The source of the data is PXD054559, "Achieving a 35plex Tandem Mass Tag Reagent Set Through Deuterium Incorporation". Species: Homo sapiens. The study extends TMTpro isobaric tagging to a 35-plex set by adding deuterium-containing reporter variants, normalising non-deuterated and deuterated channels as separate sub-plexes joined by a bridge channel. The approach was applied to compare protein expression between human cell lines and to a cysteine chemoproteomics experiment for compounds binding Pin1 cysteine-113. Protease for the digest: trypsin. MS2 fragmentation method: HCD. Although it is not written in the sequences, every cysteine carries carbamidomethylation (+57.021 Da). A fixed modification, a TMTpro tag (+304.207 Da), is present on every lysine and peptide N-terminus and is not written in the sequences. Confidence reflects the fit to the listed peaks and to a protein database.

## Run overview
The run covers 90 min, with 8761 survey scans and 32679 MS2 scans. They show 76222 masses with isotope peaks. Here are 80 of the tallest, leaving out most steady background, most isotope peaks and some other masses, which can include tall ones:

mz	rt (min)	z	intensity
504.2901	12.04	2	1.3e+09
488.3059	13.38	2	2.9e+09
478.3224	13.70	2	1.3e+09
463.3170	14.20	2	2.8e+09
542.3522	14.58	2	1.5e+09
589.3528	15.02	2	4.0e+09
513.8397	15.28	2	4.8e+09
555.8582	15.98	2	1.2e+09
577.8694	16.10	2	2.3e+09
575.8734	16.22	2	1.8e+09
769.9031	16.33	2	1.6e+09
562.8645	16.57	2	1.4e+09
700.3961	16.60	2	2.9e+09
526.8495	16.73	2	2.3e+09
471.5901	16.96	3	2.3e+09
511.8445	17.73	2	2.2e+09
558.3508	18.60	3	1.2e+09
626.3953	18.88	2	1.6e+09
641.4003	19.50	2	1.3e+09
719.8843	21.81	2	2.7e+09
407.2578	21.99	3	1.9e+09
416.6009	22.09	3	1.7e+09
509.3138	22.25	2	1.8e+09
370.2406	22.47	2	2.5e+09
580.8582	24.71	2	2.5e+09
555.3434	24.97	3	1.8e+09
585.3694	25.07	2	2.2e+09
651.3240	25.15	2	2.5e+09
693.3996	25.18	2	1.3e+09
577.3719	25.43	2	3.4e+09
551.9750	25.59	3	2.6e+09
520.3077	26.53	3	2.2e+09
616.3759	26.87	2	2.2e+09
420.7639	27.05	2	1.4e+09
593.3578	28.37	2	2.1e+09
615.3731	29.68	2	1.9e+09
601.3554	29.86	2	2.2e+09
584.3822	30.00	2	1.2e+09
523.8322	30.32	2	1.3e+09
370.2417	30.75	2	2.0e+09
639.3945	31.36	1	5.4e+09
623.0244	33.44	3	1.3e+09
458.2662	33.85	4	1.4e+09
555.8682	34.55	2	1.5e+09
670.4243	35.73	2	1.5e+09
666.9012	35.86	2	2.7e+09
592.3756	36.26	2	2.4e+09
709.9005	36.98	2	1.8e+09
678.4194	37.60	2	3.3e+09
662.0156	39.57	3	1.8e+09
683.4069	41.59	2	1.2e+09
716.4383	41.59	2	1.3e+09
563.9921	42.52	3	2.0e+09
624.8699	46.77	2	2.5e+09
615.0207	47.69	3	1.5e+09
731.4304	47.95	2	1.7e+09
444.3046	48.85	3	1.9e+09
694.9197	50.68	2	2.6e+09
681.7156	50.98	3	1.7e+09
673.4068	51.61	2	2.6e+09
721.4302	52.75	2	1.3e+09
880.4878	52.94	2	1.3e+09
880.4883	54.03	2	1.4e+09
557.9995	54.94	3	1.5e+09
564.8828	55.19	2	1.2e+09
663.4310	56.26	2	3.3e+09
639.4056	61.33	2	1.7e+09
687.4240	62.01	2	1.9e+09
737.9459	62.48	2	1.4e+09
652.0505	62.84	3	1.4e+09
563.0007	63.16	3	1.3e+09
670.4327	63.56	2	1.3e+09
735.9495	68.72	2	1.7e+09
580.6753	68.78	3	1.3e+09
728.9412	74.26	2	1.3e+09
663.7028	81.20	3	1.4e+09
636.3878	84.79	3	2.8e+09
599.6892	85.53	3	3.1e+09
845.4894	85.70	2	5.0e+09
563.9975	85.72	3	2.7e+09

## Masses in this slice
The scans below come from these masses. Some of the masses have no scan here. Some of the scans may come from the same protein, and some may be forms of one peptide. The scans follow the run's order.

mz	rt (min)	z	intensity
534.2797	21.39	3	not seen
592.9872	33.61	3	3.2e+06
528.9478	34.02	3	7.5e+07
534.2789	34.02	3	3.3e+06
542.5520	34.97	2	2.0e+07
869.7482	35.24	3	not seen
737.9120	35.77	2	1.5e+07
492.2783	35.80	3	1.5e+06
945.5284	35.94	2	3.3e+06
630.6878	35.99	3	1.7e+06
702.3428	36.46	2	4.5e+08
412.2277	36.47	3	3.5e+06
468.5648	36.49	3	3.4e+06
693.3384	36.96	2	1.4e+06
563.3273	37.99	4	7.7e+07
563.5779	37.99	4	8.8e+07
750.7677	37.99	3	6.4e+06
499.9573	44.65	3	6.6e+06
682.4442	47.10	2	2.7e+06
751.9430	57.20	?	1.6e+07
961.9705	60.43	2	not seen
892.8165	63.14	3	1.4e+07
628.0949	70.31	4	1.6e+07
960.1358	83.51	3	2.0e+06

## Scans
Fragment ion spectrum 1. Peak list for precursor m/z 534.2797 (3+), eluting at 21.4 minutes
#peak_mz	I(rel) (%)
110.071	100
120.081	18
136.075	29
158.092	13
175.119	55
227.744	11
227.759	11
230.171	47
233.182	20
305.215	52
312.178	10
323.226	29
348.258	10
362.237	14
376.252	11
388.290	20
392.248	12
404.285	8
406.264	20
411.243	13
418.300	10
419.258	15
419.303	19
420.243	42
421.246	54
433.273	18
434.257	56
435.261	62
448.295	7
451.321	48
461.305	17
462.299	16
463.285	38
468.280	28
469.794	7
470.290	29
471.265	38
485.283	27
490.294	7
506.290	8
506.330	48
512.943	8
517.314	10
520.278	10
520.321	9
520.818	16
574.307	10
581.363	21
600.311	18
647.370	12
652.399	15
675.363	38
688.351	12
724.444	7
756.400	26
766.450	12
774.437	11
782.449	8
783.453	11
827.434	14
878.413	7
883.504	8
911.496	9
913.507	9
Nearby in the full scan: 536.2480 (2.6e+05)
Top hit: YLANM(ox)NYVHR 99%
Peak labels: 175.119: y1, 312.178: y2, 411.243: y3, 574.307: y4, 688.351: y5, 468.280: b1, 581.363: b2, 652.399: b3, 766.450: b4, 158.092: y1-NH3, 512.943: prec-CH4SO³⁺, 110.071: immonium H, 136.075: immonium Y, 305.215: cleaved tag

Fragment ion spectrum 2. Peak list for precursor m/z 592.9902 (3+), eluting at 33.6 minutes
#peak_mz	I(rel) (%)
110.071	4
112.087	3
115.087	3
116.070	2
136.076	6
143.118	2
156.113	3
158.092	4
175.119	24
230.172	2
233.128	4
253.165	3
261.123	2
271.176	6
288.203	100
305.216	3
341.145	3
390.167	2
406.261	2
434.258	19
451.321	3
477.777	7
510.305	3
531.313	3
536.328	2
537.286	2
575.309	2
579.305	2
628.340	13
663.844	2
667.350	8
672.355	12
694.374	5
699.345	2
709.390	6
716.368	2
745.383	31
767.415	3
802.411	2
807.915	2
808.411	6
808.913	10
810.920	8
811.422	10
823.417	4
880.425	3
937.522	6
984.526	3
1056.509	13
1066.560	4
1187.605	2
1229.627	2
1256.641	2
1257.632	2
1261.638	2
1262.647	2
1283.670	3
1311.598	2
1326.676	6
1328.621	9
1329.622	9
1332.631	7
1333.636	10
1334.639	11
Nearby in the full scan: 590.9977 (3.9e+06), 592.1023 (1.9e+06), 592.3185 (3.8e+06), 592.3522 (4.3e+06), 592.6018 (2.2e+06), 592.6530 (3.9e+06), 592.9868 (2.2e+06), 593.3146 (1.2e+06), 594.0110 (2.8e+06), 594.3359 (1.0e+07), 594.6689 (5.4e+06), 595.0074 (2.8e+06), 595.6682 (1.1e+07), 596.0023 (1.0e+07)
Top hit: EPYEGLRPQDLR 99%
Peak labels: 175.119: y1, 288.203: y2, 628.340: y5, 477.777: y8²⁺, 672.355: y11²⁺, 434.258: b1, 531.313: b2, 694.374: b3, 823.417: b4, 575.309: b7²⁺, 745.383: b10²⁺, 158.092: y1-NH3, 271.176: y2-NH3, 767.415: y6-NH3, 937.522: y8-NH3, 1066.560: y9-NH3, 1326.676: y11-NH3, 663.844: y11-NH3²⁺, 406.261: a1, 233.128: internal PY-CO, 261.123: internal PY, 341.145: internal PQD, 390.167: internal PYE, 716.368: internal PYEGLR, 112.087: immonium R-NH3, 136.076: immonium Y, 305.216: cleaved tag

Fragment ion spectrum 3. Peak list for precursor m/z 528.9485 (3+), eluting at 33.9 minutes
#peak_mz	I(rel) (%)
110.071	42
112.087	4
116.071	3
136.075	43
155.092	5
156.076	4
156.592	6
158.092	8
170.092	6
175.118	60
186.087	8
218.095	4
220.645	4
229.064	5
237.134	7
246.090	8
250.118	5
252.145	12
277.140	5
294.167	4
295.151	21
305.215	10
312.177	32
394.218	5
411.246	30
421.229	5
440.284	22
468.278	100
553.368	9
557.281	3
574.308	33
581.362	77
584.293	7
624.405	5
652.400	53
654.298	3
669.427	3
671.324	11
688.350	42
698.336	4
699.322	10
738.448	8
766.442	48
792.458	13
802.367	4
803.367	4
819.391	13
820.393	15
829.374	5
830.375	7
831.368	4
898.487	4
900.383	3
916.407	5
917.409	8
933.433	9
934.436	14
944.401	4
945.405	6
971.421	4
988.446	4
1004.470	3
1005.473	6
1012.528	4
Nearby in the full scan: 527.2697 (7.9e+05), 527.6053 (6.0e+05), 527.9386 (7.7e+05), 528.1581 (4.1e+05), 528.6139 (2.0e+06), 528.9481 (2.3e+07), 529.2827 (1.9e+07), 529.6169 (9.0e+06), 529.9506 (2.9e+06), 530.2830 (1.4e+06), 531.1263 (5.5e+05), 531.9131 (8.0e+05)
Compared with scan 1, the neutral mass is about 15.99 Da lighter. Shared peaks include that scan's b2, b3, b4, y1, y2, y3, y4 and y5.
Top hit: YLANMNYVHR 99%
Peak labels: 175.118: y1, 312.177: y2, 156.592: y2²⁺, 411.246: y3, 574.308: y4, 688.350: y5, 819.391: y6, 933.433: y7, 1004.470: y8, 468.278: b1, 581.362: b2, 652.400: b3, 766.442: b4, 158.092: y1-NH3, 294.167: y2-H2O, 295.151: y2-NH3, 394.218: y3-NH3, 557.281: y4-NH3, 671.324: y5-NH3, 802.367: y6-NH3, 916.407: y7-NH3, 440.284: a1, 553.368: a2, 624.405: a3, 738.448: a4, 186.087: internal AN, 218.095: internal NM-CO, 237.134: internal VH, 246.090: internal NM, 110.071: immonium H, 112.087: immonium R-NH3, 136.075: immonium Y, 305.215: cleaved tag, 803.367: y6-NH3 M+1

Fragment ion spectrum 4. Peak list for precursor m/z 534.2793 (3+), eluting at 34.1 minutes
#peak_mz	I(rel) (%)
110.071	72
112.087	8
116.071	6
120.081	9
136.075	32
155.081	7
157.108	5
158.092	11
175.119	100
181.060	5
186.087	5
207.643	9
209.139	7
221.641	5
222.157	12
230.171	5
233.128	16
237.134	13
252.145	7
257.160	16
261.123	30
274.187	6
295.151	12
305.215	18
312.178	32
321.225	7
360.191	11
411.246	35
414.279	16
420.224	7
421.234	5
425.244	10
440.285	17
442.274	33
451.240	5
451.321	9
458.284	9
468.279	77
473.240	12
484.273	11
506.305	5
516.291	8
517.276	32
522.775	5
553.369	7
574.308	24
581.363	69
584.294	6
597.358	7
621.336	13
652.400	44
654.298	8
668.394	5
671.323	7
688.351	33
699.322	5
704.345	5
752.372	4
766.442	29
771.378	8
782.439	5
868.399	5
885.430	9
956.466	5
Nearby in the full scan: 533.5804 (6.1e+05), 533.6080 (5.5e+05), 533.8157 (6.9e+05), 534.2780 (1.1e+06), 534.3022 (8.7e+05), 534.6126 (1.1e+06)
Same precursor as scan 1, but 13 min later. Recurring here: that scan's b2, b3, b4, y1, y2, y3, y4 and y5.
Top hit: YLANM(ox)NYVHR 99%
Peak labels: 175.119: y1, 312.178: y2, 411.246: y3, 574.308: y4, 688.351: y5, 468.279: b1, 581.363: b2, 652.400: b3, 766.442: b4, 157.108: y1-H2O, 158.092: y1-NH3, 295.151: y2-NH3, 671.323: y5-NH3, 885.430: y7-CH4SO, 956.466: y8-CH4SO, 440.285: a1, 553.369: a2, 186.087: internal AN, 209.139: internal VH-CO, 237.134: internal VH, 110.071: immonium H, 112.087: immonium R-NH3, 136.075: immonium Y, 305.215: cleaved tag

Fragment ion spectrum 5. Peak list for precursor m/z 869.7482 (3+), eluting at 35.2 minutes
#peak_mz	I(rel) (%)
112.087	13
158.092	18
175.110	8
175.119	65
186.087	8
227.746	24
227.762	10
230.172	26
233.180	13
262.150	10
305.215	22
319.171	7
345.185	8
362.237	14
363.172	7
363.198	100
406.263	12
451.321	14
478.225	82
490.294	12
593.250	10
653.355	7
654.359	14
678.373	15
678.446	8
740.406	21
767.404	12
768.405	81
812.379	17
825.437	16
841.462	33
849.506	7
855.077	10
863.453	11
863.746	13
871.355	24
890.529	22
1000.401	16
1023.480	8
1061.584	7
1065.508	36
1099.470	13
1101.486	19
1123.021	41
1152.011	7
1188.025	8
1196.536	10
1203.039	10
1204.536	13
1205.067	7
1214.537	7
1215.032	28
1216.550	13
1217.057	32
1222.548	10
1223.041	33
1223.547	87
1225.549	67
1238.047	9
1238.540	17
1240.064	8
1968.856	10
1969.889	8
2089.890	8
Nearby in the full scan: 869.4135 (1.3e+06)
Top hit: TGSQGQCTQVRVEFMDDTSR isolated at M+1 85%; TGSQGQCTQ(deam)VRVEFMDDTSR 5%
Peak labels (first sequence): 175.119: y1, 262.150: y2, 363.198: y3, 478.225: y4, 593.250: y5, 871.355: y7, 1000.401: y8, 1099.470: y9, 406.263: b1, 678.373: b4, 863.453: b6, 1023.480: b7, 1216.550: b19²⁺, 158.092: y1-NH3, 345.185: y3-H2O, 1238.540: y10-NH3, 112.087: immonium R-NH3, 305.215: cleaved tag, 1217.057: b19²⁺ M+1

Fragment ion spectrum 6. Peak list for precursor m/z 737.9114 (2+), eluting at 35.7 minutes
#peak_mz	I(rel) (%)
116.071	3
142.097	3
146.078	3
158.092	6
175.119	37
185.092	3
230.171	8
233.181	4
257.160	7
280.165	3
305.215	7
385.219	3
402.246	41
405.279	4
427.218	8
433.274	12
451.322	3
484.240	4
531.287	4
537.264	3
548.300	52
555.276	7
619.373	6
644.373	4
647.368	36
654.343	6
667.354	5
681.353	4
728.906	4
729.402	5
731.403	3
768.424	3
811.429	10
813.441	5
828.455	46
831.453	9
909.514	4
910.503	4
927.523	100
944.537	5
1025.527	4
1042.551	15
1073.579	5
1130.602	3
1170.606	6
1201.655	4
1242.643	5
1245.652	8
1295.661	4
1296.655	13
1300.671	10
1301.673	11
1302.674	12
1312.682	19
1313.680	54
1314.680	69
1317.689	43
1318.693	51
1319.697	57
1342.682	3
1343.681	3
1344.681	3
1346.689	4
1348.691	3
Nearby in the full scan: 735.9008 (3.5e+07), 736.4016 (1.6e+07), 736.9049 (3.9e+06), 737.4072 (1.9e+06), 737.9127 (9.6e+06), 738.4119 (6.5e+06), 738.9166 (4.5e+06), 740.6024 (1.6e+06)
Top hit: QDVPSLEGAVR 99%
Peak labels: 175.119: y1, 402.246: y4, 531.287: y5, 644.373: y6, 731.403: y7, 828.455: y8, 927.523: y9, 1042.551: y10, 433.274: b1, 548.300: b2, 647.368: b3, 831.453: b5, 944.537: b6, 1073.579: b7, 1130.602: b8, 158.092: y1-NH3, 257.160: y2-NH3, 385.219: y4-NH3, 811.429: y8-NH3, 909.514: y9-H2O, 910.503: y9-NH3, 1025.527: y10-NH3, 813.441: b5-H2O, 405.279: a1, 619.373: a3, 728.906: prec-H2O²⁺, 729.402: prec-NH3²⁺, 185.092: internal PS, 427.218: internal PSLE, 484.240: internal PSLEG, 555.276: internal PSLEGA, 305.215: cleaved tag

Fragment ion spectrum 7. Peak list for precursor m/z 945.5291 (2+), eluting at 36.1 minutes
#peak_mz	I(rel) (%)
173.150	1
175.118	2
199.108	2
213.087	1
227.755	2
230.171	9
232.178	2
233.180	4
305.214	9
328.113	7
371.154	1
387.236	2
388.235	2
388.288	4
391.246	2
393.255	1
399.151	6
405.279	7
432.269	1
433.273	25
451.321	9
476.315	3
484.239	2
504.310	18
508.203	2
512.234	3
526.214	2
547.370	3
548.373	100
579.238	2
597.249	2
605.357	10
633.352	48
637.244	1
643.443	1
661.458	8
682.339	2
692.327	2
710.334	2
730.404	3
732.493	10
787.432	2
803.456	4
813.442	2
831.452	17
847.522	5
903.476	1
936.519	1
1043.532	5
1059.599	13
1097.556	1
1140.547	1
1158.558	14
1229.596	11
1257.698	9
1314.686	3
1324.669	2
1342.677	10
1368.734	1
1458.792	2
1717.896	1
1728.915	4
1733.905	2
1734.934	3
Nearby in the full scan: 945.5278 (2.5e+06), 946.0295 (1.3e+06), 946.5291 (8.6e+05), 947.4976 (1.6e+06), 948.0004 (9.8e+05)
Top hit: QAEPTPDDALPK 99%
Peak labels: 451.321: y1, 548.373: y2, 661.458: y3, 732.493: y4, 847.522: y5, 1059.599: y7, 1257.698: y9, 433.273: b1, 504.310: b2, 633.352: b3, 730.404: b4, 831.452: b5, 1043.532: b7, 1158.558: b8, 1229.596: b9, 1342.677: b10, 643.443: y3-H2O, 1368.734: y10-H2O, 813.442: b5-H2O, 1140.547: b8-H2O, 1324.669: b10-H2O, 405.279: a1, 476.315: a2, 605.357: a3, 803.456: a5, 1314.686: a10, 936.519: prec-H2O²⁺, 199.108: internal PT, 213.087: internal PD, 328.113: internal PDD, 399.151: internal PDDA, 512.234: internal PDDAL, 526.214: internal PTPDD, 597.249: internal PTPDDA, 305.214: cleaved tag

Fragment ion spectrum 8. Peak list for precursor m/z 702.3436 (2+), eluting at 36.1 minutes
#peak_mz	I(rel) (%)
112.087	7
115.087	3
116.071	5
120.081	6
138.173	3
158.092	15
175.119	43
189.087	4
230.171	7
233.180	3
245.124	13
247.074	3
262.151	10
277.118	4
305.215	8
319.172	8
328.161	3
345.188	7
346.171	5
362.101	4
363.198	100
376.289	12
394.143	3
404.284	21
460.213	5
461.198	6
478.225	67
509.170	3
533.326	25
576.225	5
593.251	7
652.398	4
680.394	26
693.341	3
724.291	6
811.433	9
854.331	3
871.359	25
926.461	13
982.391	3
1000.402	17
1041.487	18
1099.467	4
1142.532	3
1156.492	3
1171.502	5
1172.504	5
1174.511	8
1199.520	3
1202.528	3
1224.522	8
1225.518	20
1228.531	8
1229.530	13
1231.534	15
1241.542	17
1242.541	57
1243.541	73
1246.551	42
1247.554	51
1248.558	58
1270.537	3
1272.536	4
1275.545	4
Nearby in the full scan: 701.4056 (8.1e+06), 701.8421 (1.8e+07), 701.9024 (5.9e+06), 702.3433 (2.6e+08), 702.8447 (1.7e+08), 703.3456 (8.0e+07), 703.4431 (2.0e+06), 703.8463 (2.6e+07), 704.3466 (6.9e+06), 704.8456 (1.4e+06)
Top hit: VEFMDDTSR 99%
Peak labels: 175.119: y1, 262.151: y2, 363.198: y3, 478.225: y4, 593.251: y5, 724.291: y6, 871.359: y7, 1000.402: y8, 404.284: b1, 533.326: b2, 680.394: b3, 811.433: b4, 926.461: b5, 1041.487: b6, 1142.532: b7, 158.092: y1-NH3, 245.124: y2-NH3, 345.188: y3-H2O, 346.171: y3-NH3, 460.213: y4-H2O, 461.198: y4-NH3, 576.225: y5-NH3, 854.331: y7-NH3, 982.391: y8-H2O, 376.289: a1, 652.398: a3, 693.341: prec-H2O²⁺, 189.087: internal TS, 247.074: internal MD, 277.118: internal EF, 362.101: internal MDD, 394.143: internal FMD, 509.170: internal FMDD, 112.087: immonium R-NH3, 120.081: immonium F, 305.215: cleaved tag

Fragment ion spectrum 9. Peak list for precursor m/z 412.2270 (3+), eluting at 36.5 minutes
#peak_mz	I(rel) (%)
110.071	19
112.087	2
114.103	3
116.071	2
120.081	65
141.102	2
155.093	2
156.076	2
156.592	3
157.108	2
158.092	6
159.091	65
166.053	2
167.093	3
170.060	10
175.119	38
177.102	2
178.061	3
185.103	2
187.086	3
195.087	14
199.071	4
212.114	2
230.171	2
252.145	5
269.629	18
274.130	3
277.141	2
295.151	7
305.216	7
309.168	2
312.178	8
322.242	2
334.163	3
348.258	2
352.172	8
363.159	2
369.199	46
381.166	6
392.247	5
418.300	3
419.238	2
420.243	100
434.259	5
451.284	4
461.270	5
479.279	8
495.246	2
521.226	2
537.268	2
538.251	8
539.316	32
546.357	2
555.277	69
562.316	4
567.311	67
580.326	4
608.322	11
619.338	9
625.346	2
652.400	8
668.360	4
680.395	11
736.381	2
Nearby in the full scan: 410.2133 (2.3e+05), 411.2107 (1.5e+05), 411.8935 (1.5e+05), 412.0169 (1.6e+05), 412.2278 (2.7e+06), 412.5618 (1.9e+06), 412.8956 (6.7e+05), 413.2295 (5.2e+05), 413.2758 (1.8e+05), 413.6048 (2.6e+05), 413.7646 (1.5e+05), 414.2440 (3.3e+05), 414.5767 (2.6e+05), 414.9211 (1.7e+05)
Top hit: DFIWGHR 99%
Peak labels: 175.119: y1, 312.178: y2, 156.592: y2²⁺, 369.199: y3, 185.103: y3²⁺, 555.277: y4, 668.360: y5, 420.243: b1, 567.311: b2, 680.395: b3, 157.108: y1-H2O, 158.092: y1-NH3, 295.151: y2-NH3, 352.172: y3-NH3, 537.268: y4-H2O, 538.251: y4-NH3, 269.629: y4-NH3²⁺, 392.247: a1, 539.316: a2, 652.400: a3, 167.093: internal GH-CO, 195.087: internal GH, 381.166: internal WGH, 110.071: immonium H, 112.087: immonium R-NH3, 120.081: immonium F, 159.091: immonium W, 305.216: cleaved tag

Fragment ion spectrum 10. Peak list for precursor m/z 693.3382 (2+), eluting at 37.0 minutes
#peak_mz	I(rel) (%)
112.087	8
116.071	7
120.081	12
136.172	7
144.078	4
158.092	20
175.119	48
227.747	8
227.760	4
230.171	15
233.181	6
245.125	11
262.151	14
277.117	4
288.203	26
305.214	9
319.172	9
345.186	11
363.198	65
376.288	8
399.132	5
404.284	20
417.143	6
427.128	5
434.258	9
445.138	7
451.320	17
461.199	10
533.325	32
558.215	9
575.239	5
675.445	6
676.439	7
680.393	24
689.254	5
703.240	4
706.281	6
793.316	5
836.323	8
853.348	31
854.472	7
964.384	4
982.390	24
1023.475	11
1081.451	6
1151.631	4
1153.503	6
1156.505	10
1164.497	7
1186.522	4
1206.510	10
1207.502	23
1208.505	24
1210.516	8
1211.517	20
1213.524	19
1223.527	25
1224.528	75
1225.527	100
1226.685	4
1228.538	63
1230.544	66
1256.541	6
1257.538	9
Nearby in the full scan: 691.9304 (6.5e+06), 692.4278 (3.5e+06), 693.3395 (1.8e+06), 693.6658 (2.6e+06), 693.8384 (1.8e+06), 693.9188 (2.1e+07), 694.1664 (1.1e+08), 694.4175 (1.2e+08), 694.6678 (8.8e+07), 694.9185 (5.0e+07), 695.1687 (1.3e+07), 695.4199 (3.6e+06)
Against scan 8, this peptide measures about 18.01 Da lighter. Shared peaks include scan 8's b1, b2, b3, y1, y2 and y3. Moved by the same mass: that scan's b6 to 1023.475, y5 to 575.239, y6 to 706.281, y7 to 853.348, y8 to 982.390.
Top hit: VEFMD(-h2o)DTSR 75%; VEFMDD(-h2o)TSR 15%
Peak labels (first sequence): 175.119: y1, 262.151: y2, 363.198: y3, 575.239: y5, 706.281: y6, 853.348: y7, 982.390: y8, 404.284: b1, 533.325: b2, 680.393: b3, 1023.475: b6, 158.092: y1-NH3, 245.125: y2-NH3, 345.186: y3-H2O, 461.199: y4-NH3, 558.215: y5-NH3, 689.254: y6-NH3, 836.323: y7-NH3, 964.384: y8-H2O, 376.288: a1, 445.138: internal MD(-h2o)DT, 112.087: immonium R-NH3, 120.081: immonium F, 305.214: cleaved tag

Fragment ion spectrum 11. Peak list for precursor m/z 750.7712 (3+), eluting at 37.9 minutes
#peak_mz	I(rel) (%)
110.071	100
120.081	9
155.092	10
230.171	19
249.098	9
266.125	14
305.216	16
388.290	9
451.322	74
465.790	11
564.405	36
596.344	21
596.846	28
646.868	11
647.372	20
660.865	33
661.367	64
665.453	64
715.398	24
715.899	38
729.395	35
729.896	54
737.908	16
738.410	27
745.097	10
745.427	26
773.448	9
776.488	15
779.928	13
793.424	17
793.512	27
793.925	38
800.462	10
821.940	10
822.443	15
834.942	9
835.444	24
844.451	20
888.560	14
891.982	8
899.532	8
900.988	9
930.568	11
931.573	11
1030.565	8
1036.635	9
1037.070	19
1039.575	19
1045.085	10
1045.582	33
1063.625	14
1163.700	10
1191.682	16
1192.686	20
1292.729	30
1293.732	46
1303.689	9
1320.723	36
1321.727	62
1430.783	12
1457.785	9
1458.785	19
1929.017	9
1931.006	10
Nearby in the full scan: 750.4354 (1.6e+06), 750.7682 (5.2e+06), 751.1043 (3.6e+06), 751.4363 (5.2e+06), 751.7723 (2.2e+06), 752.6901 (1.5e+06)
Top hit: LRENVFQEHQTLK 90%
Peak labels: 451.322: y1, 564.405: y2, 665.453: y3, 793.512: y4, 930.568: y5, 465.790: y5²⁺, 1063.625: b6, 1191.682: b7, 596.344: b7²⁺, 1320.723: b8, 660.865: b8²⁺, 1457.785: b9, 729.395: b9²⁺, 793.424: b10²⁺, 776.488: y4-NH3, 800.462: b4-NH3, 899.532: b5-NH3, 1303.689: b8-NH3, 834.942: b11-H2O²⁺, 835.444: b11-NH3²⁺, 891.982: b12-NH3²⁺, 1292.729: a8, 745.097: prec-NH3³⁺, 266.125: internal HQ, 110.071: immonium H, 120.081: immonium F, 305.216: cleaved tag, 596.846: b7²⁺ M+1, 729.896: b9²⁺ M+1, 745.427: prec-NH3³⁺ M+1, 931.573: y5 M+1, 1192.686: b7 M+1, 1293.732: a8 M+1

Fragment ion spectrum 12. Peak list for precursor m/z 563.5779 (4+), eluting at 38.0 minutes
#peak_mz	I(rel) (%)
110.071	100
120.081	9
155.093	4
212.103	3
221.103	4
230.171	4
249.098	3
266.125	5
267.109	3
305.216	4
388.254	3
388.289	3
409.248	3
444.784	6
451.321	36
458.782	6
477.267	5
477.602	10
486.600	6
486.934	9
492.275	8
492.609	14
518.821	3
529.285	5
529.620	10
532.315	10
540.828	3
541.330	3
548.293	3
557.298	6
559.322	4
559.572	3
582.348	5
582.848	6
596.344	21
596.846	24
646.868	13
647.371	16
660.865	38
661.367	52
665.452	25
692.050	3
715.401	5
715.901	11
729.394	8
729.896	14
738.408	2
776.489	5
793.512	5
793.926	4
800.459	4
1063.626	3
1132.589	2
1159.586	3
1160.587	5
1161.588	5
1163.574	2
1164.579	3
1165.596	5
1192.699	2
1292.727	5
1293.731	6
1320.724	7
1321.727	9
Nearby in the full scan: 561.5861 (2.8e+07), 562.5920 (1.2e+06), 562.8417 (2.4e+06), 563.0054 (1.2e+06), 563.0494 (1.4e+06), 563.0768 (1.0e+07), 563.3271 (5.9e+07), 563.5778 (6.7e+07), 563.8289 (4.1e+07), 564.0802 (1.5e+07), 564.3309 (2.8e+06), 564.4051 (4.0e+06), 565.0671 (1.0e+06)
Top hit: LRENVFQEHQTLK isolated at M+1 99%
Peak labels: 451.321: y1, 665.452: y3, 793.512: y4, 409.248: b4²⁺, 458.782: b5²⁺, 1063.626: b6, 532.315: b6²⁺, 596.344: b7²⁺, 1320.724: b8, 660.865: b8²⁺, 729.394: b9²⁺, 486.600: b9³⁺, 529.285: b10³⁺, 776.489: y4-NH3, 388.254: y4-H2O²⁺, 800.459: b4-NH3, 1292.727: a8, 249.098: internal EH-H2O, 266.125: internal HQ, 267.109: internal EH, 110.071: immonium H, 120.081: immonium F, 305.216: cleaved tag, 486.934: b9³⁺ M+1, 529.620: b10³⁺ M+1, 596.846: b7²⁺ M+1, 661.367: b8²⁺ M+1, 729.896: b9²⁺ M+1, 1293.731: a8 M+1, 1321.727: b8 M+1

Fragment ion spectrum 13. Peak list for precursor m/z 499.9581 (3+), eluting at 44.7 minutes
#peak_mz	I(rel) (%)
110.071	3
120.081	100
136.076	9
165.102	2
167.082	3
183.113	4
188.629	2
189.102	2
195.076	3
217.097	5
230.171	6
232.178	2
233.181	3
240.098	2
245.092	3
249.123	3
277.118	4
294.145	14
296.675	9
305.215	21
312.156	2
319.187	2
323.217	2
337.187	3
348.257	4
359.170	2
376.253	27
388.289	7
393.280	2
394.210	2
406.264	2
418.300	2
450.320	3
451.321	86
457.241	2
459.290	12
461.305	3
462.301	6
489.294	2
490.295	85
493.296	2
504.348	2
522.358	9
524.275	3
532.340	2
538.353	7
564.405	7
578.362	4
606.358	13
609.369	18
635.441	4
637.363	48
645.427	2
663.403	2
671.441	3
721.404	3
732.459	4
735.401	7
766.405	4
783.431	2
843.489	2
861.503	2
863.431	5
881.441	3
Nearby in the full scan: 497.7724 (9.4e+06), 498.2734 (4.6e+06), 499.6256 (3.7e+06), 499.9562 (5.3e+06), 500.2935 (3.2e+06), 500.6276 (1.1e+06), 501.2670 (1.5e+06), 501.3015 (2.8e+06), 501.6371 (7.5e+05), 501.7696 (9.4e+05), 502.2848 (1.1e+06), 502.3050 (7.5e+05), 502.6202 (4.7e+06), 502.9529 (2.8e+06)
Top hit: ANFEN(-nh3)LAK 90%
Peak labels: 451.321: y1, 522.358: y2, 635.441: y3, 732.459: y4, 861.503: y5, 376.253: b1, 490.295: b2, 637.363: b3, 766.405: b4, 863.431: b5, 504.348: y2-H2O, 843.489: y5-H2O, 348.257: a1, 462.301: a2, 609.369: a3, 249.123: internal FE-CO, 277.118: internal FE, 120.081: immonium F, 305.215: cleaved tag

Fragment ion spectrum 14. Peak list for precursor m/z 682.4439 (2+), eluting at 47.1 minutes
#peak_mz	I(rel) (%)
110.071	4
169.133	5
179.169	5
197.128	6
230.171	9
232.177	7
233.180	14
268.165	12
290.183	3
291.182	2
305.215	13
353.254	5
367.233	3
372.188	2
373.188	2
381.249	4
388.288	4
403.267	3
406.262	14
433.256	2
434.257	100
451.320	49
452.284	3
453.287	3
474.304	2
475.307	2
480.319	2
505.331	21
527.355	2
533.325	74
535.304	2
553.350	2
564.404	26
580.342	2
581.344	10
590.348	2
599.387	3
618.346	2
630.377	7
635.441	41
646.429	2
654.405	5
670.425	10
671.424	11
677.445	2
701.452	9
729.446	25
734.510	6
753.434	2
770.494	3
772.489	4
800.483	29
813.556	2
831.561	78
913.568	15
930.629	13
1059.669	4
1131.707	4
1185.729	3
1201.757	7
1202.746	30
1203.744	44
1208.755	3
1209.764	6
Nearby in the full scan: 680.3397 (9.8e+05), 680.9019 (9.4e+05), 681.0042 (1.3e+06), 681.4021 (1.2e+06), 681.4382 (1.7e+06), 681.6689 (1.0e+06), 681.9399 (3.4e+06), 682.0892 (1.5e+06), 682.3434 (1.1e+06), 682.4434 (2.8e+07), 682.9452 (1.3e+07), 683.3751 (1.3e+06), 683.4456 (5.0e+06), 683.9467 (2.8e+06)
Top hit: EVPVAIK 99%
Peak labels: 451.320: y1, 564.404: y2, 635.441: y3, 734.510: y4, 831.561: y5, 930.629: y6, 434.257: b1, 533.325: b2, 630.377: b3, 729.446: b4, 800.483: b5, 913.568: b6, 406.262: a1, 505.331: a2, 701.452: a4, 772.489: a5, 169.133: internal VP-CO, 197.128: internal VP, 268.165: internal PVA, 367.233: internal VPVA, 381.249: internal PVAI, 305.215: cleaved tag

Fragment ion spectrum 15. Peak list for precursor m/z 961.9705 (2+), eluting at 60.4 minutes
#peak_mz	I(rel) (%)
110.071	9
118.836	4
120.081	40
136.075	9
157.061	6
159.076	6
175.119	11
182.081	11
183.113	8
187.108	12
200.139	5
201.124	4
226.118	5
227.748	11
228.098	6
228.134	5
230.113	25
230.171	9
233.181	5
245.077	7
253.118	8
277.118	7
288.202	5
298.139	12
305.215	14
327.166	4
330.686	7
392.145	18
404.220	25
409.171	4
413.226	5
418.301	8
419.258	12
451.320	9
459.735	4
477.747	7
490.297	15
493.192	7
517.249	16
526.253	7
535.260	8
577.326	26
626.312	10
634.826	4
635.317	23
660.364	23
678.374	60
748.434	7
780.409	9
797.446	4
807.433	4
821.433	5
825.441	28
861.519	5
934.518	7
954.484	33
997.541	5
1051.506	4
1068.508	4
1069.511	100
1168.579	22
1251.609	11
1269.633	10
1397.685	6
Top hit: NASTFEDVTQVSSAY 99%
Peak labels: 182.081: y1, 253.118: y2, 526.253: y5, 419.258: b1, 490.297: b2, 577.326: b3, 678.374: b4, 825.441: b5, 954.484: b6, 1069.511: b7, 1168.579: b8, 1269.633: b9, 1397.685: b10, 409.171: y4-H2O, 660.364: b4-H2O, 807.433: b5-H2O, 1051.506: b7-H2O, 1251.609: b9-H2O, 797.446: a5, 159.076: internal AS, 183.113: internal VT-H2O, 187.108: internal VS, 200.139: internal QV-CO, 201.124: internal VT, 228.134: internal QV, 230.113: internal TQ, 245.077: internal ED, 277.118: internal FE, 392.145: internal FED, 493.192: internal TFED, 120.081: immonium F, 136.075: immonium Y, 305.215: cleaved tag

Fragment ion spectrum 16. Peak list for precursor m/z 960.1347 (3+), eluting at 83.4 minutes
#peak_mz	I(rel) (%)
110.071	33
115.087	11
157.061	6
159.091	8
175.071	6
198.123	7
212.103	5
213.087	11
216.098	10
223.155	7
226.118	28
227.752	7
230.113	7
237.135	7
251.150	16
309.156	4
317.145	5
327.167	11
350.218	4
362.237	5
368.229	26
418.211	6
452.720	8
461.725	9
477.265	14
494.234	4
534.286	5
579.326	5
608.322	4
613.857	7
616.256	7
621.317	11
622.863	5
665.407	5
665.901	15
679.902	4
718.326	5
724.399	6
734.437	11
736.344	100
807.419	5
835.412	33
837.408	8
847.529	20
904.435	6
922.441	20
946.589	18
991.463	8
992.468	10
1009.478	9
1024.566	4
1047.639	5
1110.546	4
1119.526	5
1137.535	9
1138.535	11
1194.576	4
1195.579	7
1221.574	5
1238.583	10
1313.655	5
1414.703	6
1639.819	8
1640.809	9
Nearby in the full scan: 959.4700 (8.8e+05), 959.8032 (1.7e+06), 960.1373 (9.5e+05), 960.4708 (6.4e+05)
Top hit: GDGSDVSSQTPQTSSDWLEQVHLV isolated at M+2 90%
Peak labels: 368.229: y3, 724.399: y6, 362.237: b1, 477.265: b2, 534.286: b3, 621.317: b4, 736.344: b5, 835.412: b6, 922.441: b7, 1009.478: b8, 1137.535: b9, 1238.583: b10, 350.218: y3-H2O, 718.326: b5-H2O, 904.435: b7-H2O, 991.463: b8-H2O, 1119.526: b9-H2O, 807.419: a6, 157.061: internal SS-H2O, 175.071: internal SS, 198.123: internal PQ-CO, 212.103: internal QT-H2O, 216.098: internal SQ, 223.155: internal HL-CO, 226.118: internal PQ, 230.113: internal QT, 237.135: internal VH, 251.150: internal HL, 309.156: internal QTP-H2O, 317.145: internal SQT, 327.167: internal QTP, 494.234: internal EQVH, 616.256: internal PQTSSD, 110.071: immonium H, 159.091: immonium W, 992.468: b8-H2O M+1, 1138.535: b9 M+1

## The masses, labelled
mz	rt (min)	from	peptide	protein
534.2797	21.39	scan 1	YLANM(ox)NYVHR	EPHA2
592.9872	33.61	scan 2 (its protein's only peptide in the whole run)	EPYEGLRPQDLR	ANKIB1 (rests on one peptide)
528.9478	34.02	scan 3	YLANMNYVHR	EPHA2
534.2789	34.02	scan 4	YLANM(ox)NYVHR	EPHA2
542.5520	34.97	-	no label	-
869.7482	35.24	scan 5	TGSQGQCTQVRVEFMDDTSR isolated at M+1	RPS28
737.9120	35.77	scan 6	QDVPSLEGAVR	POFUT2
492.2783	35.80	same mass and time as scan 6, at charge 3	QDVPSLEGAVR	POFUT2
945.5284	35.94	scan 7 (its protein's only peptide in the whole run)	QAEPTPDDALPK	VAC14 (rests on one peptide)
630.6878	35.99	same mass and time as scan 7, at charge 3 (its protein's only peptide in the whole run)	QAEPTPDDALPK	VAC14 (rests on one peptide)
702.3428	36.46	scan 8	VEFMDDTSR	RPS28
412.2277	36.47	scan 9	DFIWGHR	POFUT2
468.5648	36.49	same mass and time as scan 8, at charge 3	VEFMDDTSR	RPS28
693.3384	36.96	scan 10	VEFMD(-h2o)DTSR (site uncertain)	RPS28
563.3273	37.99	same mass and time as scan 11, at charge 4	LRENVFQEHQTLK	CTTN
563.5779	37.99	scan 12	LRENVFQEHQTLK isolated at M+1	CTTN
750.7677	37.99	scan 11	LRENVFQEHQTLK	CTTN
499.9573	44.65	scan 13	ANFEN(-nh3)LAK	CTTN
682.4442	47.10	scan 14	EVPVAIK	EPHA2
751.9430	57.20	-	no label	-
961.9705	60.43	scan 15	NASTFEDVTQVSSAY	CTTN
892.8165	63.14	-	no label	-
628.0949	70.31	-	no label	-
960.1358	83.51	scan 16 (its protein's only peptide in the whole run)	GDGSDVSSQTPQTSSDWLEQVHLV isolated at M+2	ANKIB1 (rests on one peptide)

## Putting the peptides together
- Scans 1, 3, 4 and 14: 2 peptides of Ephrin type-A receptor 2 (EPHA2, P29317). These scans cover residues 640-646 and 729-738 of its 976 residues.
- Scans 2 and 16: 2 peptides of Ankyrin repeat and IBR domain-containing protein 1 (ANKIB1, Q9P2G1). These scans cover residues 223-234 and 1066-1089 of its 1089 residues.
- Scans 5, 8 and 10: 2 peptides of Small ribosomal subunit protein eS28 (RPS28, P62857). These scans cover residues 21-40 of its 69 residues.
- Scans 6 and 9: 2 peptides of GDP-fucose protein O-fucosyltransferase 2 (POFUT2, Q9Y2G5). These scans cover residues 297-314 of its 429 residues.
- Scans 11, 12, 13 and 15: 3 peptides of Src substrate cortactin (CTTN, Q14247). These scans cover residues 58-70, 320-334 and 352-359 of its 550 residues.